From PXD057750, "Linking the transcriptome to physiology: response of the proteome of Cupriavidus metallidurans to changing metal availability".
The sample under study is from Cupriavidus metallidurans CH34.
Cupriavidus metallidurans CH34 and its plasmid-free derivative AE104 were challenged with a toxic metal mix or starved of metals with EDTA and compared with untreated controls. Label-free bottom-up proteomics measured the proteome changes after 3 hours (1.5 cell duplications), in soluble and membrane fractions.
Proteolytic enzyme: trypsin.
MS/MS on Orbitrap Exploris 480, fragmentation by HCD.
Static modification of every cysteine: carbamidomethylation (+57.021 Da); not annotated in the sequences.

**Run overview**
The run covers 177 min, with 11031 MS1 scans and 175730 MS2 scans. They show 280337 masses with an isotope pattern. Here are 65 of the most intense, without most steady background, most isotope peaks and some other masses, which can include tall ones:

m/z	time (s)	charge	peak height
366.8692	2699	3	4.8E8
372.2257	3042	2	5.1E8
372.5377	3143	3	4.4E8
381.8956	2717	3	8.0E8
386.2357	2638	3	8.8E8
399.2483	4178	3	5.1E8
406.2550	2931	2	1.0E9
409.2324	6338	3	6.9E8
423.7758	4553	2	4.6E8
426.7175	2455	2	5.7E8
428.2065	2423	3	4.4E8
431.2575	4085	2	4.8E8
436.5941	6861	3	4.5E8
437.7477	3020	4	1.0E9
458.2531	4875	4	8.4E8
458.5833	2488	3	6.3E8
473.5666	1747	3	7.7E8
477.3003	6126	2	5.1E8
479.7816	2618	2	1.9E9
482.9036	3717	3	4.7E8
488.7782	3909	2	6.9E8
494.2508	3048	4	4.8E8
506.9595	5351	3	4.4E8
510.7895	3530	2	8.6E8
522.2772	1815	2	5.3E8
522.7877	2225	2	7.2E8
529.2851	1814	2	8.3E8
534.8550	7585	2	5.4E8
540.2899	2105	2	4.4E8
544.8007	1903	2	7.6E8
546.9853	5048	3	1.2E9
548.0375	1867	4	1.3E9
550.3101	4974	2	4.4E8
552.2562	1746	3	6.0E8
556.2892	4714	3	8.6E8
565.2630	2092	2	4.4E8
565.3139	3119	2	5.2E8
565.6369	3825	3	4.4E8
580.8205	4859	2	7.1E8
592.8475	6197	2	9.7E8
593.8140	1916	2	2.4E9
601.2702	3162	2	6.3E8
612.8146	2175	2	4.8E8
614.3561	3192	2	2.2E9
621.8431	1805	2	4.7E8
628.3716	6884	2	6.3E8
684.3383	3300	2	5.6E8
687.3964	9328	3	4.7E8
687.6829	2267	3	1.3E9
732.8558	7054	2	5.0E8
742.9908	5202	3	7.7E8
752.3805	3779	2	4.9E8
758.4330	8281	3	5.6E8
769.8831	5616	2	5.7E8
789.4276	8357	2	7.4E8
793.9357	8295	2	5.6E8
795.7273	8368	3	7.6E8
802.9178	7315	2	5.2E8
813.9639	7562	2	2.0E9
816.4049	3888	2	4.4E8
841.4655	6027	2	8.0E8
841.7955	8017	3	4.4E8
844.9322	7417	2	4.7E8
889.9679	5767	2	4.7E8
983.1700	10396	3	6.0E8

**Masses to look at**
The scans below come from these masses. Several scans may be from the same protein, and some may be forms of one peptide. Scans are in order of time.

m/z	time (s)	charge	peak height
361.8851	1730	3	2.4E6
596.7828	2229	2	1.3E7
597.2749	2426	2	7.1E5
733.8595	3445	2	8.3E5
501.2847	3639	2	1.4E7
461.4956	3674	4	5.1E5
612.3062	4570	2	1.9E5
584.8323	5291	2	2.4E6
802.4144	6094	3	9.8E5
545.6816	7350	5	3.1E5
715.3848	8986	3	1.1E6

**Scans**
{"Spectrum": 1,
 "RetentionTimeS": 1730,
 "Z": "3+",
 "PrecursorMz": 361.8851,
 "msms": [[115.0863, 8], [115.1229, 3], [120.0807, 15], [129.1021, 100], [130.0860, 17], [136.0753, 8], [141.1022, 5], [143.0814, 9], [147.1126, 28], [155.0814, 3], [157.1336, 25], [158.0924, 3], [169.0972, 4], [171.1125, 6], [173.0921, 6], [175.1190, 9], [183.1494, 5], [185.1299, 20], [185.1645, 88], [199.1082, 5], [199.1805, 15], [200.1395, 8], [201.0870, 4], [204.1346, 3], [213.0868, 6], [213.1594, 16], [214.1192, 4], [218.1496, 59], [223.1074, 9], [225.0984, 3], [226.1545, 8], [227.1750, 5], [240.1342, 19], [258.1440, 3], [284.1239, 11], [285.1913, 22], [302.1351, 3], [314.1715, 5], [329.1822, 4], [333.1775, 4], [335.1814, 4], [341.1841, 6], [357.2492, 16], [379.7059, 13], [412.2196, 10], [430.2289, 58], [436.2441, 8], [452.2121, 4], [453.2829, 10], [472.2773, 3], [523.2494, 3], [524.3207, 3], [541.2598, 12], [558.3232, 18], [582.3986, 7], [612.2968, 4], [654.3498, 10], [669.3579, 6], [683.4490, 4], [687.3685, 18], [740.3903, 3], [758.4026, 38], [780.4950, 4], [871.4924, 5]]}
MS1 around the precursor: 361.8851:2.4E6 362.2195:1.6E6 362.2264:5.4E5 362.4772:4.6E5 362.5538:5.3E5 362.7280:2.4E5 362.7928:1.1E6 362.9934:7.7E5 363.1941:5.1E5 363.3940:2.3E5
Assigned peaks: y1-H2O = 129.1021, a2 = 185.1645, y2 = 218.1496, y4 = 430.2289, y7 = 758.4026, y1 = 147.1126, LA-CO internal = 157.1336, LA internal = 185.1299, EK-H2O internal = 240.1342, y6 = 687.3685, y5 = 558.3232, y1-NH3 = 130.0860, b2 = 213.1594, IL-CO internal = 199.1805, y7++ = 379.7059, PDA internal = 284.1239, y4-H2O = 412.2196, y8++ = 436.2441, KP internal = 226.1545, y2-H2O = 200.1395, KPD internal = 341.1841, AE-CO internal = 173.0921, PD internal = 213.0868, y6-H2O = 669.3579, LAE internal = 314.1715, IL internal = 227.1750, y8 = 871.4924, y6-H2O++ = 335.1814, AE internal = 201.0870, AEK internal = 329.1822, y3 = 333.1775, EK internal = 258.1440, y7-H2O = 740.3903
Putative peptide: VILAEKPDAK (99%)

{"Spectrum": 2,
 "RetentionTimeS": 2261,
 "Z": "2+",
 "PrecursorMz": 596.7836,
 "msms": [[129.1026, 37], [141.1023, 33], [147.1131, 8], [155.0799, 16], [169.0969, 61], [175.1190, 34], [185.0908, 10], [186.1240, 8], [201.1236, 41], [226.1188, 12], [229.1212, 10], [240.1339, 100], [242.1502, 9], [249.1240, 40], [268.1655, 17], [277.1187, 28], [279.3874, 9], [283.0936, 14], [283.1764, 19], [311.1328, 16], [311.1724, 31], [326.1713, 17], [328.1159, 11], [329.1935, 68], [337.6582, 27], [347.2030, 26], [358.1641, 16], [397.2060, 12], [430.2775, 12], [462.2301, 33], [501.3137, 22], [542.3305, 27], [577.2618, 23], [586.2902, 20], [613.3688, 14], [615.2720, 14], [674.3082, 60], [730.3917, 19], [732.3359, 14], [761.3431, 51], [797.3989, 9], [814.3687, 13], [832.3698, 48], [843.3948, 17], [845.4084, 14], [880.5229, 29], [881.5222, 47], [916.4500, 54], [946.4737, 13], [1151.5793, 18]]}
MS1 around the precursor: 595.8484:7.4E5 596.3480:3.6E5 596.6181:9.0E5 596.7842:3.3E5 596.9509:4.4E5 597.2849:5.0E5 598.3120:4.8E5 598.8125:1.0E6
Assigned peaks: y9 = 916.4500, a2 = 249.1240, y1 = 175.1190, b2 = 277.1187, y5 = 501.3137, y7 = 730.3917, y8 = 845.4084, y4 = 430.2775
Putative peptide: FEADNDAALAR (99%)
Likely co-fragmented peptide: DLKDNEQLASPDDTAR [z=3] - y3 = 347.2030, y4 = 462.2301, y5 = 577.2618, y6 = 674.3082, y7 = 761.3431

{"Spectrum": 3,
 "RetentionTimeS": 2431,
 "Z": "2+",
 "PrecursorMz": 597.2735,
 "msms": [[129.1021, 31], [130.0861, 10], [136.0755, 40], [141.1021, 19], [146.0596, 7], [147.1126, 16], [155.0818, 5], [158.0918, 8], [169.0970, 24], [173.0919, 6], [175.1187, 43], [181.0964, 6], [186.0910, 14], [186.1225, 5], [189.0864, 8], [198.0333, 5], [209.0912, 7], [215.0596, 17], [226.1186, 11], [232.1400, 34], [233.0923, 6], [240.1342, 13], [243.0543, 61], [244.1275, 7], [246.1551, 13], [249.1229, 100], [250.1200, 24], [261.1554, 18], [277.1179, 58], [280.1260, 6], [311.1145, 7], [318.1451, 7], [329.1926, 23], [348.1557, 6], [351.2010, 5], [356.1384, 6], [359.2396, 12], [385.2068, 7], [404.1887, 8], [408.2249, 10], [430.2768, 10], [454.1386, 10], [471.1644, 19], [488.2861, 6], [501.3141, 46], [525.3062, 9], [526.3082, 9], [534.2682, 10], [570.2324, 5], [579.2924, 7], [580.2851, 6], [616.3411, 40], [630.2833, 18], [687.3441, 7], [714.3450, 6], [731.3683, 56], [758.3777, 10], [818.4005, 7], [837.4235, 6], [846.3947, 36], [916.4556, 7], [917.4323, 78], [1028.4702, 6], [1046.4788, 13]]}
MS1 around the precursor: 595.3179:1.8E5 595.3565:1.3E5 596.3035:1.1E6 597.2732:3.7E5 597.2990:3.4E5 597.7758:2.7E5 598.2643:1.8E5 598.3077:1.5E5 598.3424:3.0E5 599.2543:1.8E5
Against scan 2, this peptide measures about 0.98 Da heavier. The peaks in common include that scan's b2, y1, y4 and y5. Shifted by that mass: scan 2's y7 to 731.3683, y8 to 846.3947, y9 to 917.4323.
Assigned peaks: a2 = 249.1229, y9 = 917.4323, b2 = 277.1179, y7 = 731.3683, y5 = 501.3141, y1 = 175.1187, y6 = 616.3411, y8 = 846.3947, y2 = 246.1551, y10 = 1046.4788, y3 = 359.2396, y4 = 430.2768, y1-NH3 = 158.0918, y10-H2O = 1028.4702, y7-NH3 = 714.3450, b3 = 348.1557
Putative peptide: FEADN(deam)DAALAR (99%)

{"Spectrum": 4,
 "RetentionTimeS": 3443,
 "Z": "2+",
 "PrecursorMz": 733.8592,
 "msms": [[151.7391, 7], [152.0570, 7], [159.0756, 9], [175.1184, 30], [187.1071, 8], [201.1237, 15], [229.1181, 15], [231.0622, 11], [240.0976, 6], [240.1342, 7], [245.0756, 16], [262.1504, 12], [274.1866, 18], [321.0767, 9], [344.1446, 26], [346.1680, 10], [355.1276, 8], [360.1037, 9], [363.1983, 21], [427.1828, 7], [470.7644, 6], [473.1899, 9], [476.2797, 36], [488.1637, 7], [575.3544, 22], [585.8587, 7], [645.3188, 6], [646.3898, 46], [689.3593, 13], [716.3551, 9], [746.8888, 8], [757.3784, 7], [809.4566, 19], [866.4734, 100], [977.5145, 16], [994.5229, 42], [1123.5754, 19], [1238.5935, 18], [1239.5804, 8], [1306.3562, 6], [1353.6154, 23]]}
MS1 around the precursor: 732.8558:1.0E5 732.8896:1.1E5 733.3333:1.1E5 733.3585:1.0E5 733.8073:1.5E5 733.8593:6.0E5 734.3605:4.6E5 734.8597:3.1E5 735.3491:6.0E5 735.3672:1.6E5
Assigned peaks: y8 = 866.4734, y6 = 646.3898, y9 = 994.5229, y4 = 476.2797, y1 = 175.1184, b3 = 344.1446, y12 = 1353.6154, y5 = 575.3544, y3 = 363.1983, y10 = 1123.5754, y7 = 809.4566, y11 = 1238.5935, y9-NH3 = 977.5145, DE internal = 245.0756, a2 = 201.1237, b2 = 229.1181, y2 = 262.1504, DD internal = 231.0622, y3-NH3 = 346.1680, DDE internal = 360.1037, b4 = 473.1899, DDEQ internal = 488.1637
Putative peptide: IDDEQGYAVITSR (99%)

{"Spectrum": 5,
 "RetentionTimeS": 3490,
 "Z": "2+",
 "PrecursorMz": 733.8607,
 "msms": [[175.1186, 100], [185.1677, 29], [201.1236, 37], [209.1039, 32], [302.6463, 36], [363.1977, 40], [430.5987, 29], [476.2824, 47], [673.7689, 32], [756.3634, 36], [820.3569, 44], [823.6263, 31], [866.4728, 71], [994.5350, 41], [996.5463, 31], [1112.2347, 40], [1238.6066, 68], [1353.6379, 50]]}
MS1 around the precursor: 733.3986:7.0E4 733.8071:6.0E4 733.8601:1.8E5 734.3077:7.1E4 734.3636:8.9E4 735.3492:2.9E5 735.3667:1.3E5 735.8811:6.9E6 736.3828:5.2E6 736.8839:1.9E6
The same precursor as scan 4. The peaks in common include that scan's y1, y3, y4, y8, y9, y11 and y12.
Assigned peaks: y1 = 175.1186, y8 = 866.4728, y11 = 1238.6066, y12 = 1353.6379, y4 = 476.2824, y9 = 994.5350, y3 = 363.1977, a2 = 201.1236
Putative peptide: IDDEQGYAVITSR (99%)

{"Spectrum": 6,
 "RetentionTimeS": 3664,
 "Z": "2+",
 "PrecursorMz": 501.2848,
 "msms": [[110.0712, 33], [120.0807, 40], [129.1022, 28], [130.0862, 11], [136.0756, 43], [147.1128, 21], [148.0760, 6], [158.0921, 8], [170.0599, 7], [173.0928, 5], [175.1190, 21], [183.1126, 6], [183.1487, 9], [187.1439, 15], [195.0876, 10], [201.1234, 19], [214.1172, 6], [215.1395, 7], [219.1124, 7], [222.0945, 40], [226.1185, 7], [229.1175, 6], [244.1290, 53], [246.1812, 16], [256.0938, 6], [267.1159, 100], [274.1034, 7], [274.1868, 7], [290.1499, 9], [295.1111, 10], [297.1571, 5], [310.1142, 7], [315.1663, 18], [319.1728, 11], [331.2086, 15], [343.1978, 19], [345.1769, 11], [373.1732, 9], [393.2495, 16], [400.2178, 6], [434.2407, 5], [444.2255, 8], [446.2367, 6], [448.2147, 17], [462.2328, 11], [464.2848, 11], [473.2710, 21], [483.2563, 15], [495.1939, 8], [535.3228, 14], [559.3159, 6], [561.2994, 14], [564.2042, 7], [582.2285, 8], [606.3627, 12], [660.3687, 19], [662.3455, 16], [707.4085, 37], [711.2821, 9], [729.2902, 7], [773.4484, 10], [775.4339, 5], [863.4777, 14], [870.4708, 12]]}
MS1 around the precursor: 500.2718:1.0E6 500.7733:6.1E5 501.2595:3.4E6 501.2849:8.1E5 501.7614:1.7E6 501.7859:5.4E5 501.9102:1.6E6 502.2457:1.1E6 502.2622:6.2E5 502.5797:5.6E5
Assigned peaks: y1 = 175.1190, a2 = 201.1234, y6 = 660.3687, y3 = 331.2086, y7 = 773.4484, y1-NH3 = 158.0921, y2 = 274.1868, y5 = 559.3159, b2 = 229.1175, y4 = 446.2367
Putative peptide: EVITIDGVR (90%)

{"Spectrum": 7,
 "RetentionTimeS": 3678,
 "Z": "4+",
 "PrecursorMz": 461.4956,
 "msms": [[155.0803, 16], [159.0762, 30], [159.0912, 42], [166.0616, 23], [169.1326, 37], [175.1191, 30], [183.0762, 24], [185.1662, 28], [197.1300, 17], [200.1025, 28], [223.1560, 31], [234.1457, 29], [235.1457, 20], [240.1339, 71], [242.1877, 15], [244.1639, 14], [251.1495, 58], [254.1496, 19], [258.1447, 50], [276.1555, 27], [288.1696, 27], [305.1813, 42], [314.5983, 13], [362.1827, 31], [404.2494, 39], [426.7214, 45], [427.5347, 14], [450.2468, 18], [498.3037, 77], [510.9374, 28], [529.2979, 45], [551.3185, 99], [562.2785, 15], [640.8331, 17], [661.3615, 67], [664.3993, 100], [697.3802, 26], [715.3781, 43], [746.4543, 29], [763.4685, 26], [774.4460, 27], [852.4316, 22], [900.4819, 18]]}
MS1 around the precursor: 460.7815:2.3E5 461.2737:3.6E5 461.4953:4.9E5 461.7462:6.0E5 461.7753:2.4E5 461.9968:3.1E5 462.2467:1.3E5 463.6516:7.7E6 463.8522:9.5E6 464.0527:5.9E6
Assigned peaks: y2-H2O = 258.1447, y7++ = 426.7214, y5 = 529.2979, y6 = 715.3781, immonium W = 159.0912, b2 = 200.1025, y14+++ = 510.9374, y2 = 276.1555, b2-NH3 = 183.0762, y7 = 852.4316, GPV internal = 254.1496, b4 = 450.2468
Putative peptide: AQLHLTNAAAHWGPVEK (99%)

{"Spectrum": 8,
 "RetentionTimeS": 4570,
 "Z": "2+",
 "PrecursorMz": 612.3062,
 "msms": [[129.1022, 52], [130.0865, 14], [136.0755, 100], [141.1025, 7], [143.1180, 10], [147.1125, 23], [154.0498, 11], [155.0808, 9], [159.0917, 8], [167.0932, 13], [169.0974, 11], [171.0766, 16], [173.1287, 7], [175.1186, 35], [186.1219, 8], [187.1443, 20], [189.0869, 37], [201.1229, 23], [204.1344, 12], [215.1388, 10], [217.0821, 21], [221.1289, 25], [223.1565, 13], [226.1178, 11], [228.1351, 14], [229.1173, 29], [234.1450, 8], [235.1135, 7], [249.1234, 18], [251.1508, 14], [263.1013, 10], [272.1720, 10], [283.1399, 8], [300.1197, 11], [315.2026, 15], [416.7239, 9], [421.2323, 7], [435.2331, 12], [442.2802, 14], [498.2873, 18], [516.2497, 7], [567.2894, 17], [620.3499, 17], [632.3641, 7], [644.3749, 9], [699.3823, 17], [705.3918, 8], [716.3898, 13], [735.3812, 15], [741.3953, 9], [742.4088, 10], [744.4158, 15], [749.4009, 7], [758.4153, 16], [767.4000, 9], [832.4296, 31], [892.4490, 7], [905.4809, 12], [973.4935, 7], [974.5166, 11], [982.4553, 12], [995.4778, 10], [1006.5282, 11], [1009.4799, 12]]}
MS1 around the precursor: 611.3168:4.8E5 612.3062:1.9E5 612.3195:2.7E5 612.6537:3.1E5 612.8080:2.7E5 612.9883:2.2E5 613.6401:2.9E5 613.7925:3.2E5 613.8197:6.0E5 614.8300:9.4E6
Assigned peaks: immonium Y = 136.0755, y1 = 175.1186, y8 = 832.4296, b2 = 229.1173, a2 = 201.1229, y6 = 620.3499, y7 = 735.3812, y9 = 995.4778, y8++ = 416.7239
Putative peptide: VEYPDGFGLAR (99%)

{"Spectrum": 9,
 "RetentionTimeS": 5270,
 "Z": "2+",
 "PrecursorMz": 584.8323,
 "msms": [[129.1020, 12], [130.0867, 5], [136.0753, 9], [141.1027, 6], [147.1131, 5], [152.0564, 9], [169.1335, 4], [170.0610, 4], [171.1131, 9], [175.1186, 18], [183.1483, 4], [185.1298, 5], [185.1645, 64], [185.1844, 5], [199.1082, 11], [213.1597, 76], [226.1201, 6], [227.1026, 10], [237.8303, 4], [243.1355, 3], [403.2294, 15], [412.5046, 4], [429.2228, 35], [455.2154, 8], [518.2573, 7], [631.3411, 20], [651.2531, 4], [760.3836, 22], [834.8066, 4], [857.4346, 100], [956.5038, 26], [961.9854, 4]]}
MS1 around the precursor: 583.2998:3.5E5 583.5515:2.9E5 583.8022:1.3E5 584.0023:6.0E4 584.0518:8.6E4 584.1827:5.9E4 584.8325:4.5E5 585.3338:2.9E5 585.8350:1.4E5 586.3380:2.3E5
Assigned peaks: y7 = 857.4346, b2 = 213.1597, a2 = 185.1645, y7++ = 429.2228, y8 = 956.5038, y6 = 760.3836, y5 = 631.3411, y1 = 175.1186, y3 = 403.2294, PE-CO internal = 199.1082, PE internal = 227.1026, PELD internal = 455.2154, y4 = 518.2573, EL internal = 243.1355
Putative peptide: LVVPELDVER (99%)

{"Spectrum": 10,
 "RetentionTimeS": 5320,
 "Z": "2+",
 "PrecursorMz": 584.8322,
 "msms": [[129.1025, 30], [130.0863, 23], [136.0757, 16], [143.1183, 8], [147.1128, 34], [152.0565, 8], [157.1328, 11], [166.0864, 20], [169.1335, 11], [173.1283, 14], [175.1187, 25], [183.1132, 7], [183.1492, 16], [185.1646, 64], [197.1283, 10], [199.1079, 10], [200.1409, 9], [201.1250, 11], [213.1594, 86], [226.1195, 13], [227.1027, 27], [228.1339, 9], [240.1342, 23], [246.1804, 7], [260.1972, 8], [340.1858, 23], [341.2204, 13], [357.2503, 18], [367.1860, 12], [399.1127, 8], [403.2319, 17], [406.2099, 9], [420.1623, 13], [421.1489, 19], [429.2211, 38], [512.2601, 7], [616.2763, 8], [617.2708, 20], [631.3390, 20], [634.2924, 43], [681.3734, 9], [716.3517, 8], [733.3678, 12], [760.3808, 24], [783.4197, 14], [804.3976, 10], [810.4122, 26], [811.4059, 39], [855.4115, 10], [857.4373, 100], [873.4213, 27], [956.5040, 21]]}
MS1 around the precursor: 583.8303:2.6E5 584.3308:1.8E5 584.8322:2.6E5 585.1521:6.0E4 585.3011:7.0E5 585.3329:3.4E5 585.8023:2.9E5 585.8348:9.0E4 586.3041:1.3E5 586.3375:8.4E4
Same precursor as scan 9. Shared peaks include that scan's b2, y1, y3, y5, y6, y7, y7++ and y8.
Assigned peaks: y7 = 857.4373, b2 = 213.1594, a2 = 185.1646, y7++ = 429.2211, y1 = 175.1187, y6 = 760.3808, PEL internal = 340.1858, y8 = 956.5040, y5 = 631.3390, y3 = 403.2319
Putative peptide: LVVPELDVER (99%)

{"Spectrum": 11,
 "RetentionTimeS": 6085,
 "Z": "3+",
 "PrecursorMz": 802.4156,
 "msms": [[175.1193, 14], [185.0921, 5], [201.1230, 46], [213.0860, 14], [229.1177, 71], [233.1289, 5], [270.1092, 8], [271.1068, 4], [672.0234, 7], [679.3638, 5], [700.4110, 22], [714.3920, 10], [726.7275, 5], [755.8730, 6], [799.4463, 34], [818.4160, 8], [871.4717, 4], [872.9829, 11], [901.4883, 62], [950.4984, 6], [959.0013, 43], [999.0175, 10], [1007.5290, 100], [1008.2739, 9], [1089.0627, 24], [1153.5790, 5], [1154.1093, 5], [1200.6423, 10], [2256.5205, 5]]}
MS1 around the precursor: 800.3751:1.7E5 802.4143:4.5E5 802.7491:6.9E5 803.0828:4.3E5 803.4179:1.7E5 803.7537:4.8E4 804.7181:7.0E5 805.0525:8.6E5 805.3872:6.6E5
Compared with scan 8, this peptide measures about 1181.63 Da heavier. Shared peaks include scan 8's b2 and y1. Shifted by that mass, divided by the ion's charge: scan 8's y8++ to 1007.5290 (y19++ here).
Assigned peaks: y19++ = 1007.5290, b2 = 229.1177, y17++ = 901.4883, a2 = 201.1230, y18++ = 959.0013, y15++ = 799.4463, y20++ = 1089.0627, y6 = 700.4110, PD internal = 213.0860, y1 = 175.1193, y16++ = 872.9829, y11 = 1200.6423, y13++ = 714.3920, y19-NH3++ = 999.0175, PDG internal = 270.1092, y19+++ = 672.0234, y18-NH3++ = 950.4984, PS internal = 185.0921, y21++ = 1153.5790
Putative peptide: VEYPDGFGLARPSNTTPVVVMR (99%)

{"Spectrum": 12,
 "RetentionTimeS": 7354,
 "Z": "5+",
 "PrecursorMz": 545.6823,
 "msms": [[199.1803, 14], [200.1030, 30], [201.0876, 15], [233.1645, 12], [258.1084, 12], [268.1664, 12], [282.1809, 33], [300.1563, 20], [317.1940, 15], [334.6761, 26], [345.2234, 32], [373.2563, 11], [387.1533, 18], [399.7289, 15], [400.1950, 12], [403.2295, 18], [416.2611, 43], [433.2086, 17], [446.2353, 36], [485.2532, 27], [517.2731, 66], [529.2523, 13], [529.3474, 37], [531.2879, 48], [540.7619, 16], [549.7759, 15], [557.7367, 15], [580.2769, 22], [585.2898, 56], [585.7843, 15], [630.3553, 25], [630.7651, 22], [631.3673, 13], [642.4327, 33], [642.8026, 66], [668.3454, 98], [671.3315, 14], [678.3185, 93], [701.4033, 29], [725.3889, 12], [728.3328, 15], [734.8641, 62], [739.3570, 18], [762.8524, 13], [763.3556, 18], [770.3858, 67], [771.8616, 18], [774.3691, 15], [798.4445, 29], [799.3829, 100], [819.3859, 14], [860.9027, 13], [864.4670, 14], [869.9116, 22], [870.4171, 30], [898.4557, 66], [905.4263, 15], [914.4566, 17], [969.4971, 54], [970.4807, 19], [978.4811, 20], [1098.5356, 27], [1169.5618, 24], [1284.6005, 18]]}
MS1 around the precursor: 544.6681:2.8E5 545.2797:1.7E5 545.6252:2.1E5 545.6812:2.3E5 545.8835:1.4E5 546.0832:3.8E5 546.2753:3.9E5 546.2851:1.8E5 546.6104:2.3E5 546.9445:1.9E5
Assigned peaks: y5 = 517.2731, y4 = 446.2353, b15-H2O++ 13C = 870.4171, y8 = 798.4445, y7 = 701.4033, y6 = 630.3553, b15-H2O++ = 869.9116, b13++ = 771.8616, b13-H2O++ 13C = 763.3556, b16++ = 914.4566, b16-H2O++ = 905.4263, y3 = 317.1940, b9++ = 557.7367, b12++ = 728.3328, y8++ = 399.7289, b14-H2O++ = 819.3859, b13-H2O++ = 762.8524
Putative peptide: HPDEM(ox)LTHHLLDSLTAVPALAEAAR (90%)

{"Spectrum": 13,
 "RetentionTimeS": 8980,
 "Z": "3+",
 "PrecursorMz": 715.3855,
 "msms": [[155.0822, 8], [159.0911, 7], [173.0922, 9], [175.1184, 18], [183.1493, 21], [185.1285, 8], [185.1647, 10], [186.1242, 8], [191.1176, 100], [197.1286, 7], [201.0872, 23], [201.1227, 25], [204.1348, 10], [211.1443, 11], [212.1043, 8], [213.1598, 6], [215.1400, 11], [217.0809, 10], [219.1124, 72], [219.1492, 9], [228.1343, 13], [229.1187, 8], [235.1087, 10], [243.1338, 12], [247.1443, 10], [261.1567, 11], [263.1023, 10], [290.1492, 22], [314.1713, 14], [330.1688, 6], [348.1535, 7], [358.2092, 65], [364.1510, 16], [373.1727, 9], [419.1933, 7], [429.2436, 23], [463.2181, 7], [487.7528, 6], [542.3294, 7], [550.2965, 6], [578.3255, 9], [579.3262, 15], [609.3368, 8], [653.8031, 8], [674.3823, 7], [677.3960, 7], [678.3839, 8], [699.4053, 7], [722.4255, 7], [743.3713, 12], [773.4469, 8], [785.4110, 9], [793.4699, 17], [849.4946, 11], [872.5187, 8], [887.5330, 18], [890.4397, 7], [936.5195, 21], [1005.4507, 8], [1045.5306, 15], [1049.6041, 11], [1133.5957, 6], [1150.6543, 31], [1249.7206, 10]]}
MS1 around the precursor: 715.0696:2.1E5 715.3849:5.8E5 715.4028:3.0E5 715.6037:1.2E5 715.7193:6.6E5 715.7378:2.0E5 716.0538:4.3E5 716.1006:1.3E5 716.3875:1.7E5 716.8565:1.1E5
Assigned peaks: a2 = 191.1176, b2 = 219.1124, y4 = 358.2092, y12 = 1150.6543, VT internal = 201.1227, AE internal = 201.0872, y5 = 429.2436, b3 = 290.1492, y10 = 936.5195, TDF internal = 364.1510, AEL internal = 314.1713, EL internal = 243.1338, y9 = 849.4946, y11 = 1049.6041, LT internal = 215.1400, y3 = 261.1567, DF internal = 263.1023, y13 = 1249.7206, TD internal = 217.0809, DF-CO internal = 235.1087, y2 = 204.1348, FV internal = 247.1443, FV-CO internal = 219.1492, AE-CO internal = 173.0922, PGG internal = 212.1043, y2-H2O = 186.1242, LA internal = 185.1285, PG internal = 155.0822, LT-H2O internal = 197.1286, b4 = 419.1933, FAE internal = 348.1535, y6 = 542.3294, TDFV internal = 463.2181
Putative peptide: AFAELTDFVTLSGHLLAPGGK (99%)
Likely co-fragmented peptide: VQTGLSQAPIFNPIVGNFLK [z=3] - b2 = 228.1343, y5 = 578.3255, y6 = 677.3960, b8 = 785.4110, y8 = 887.5330

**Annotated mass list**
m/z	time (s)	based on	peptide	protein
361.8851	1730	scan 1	VILAEKPDAK	cpsG
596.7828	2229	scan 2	FEADNDAALAR	cpsG
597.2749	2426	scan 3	FEADN(deam)DAALAR	cpsG
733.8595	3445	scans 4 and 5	IDDEQGYAVITSR	rsmG
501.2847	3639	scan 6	EVITIDGVR	cpsG
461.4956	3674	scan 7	AQLHLTNAAAHWGPVEK	rsmG
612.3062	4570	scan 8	VEYPDGFGLAR	cpsG
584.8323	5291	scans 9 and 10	LVVPELDVER	rsmG
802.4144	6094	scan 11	VEYPDGFGLARPSNTTPVVVMR	cpsG
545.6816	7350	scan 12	HPDEM(ox)LTHHLLDSLTAVPALAEAAR	rsmG
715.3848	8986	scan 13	AFAELTDFVTLSGHLLAPGGK	rsmG

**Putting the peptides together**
- Scans 1, 2, 3, 6, 8 and 11: 5 peptides of Phosphomannomutase (cpsG, Q1LJT7). These scans cover residues 400-441 and 449-458 of its 461 residues.
- Scans 4, 5, 7, 9, 10, 12 and 13: 5 peptides of Ribosomal RNA small subunit methyltransferase G (rsmG, Q1LHJ9). These scans cover residues 58-82, 135-185 and 218-227 of its 235 residues.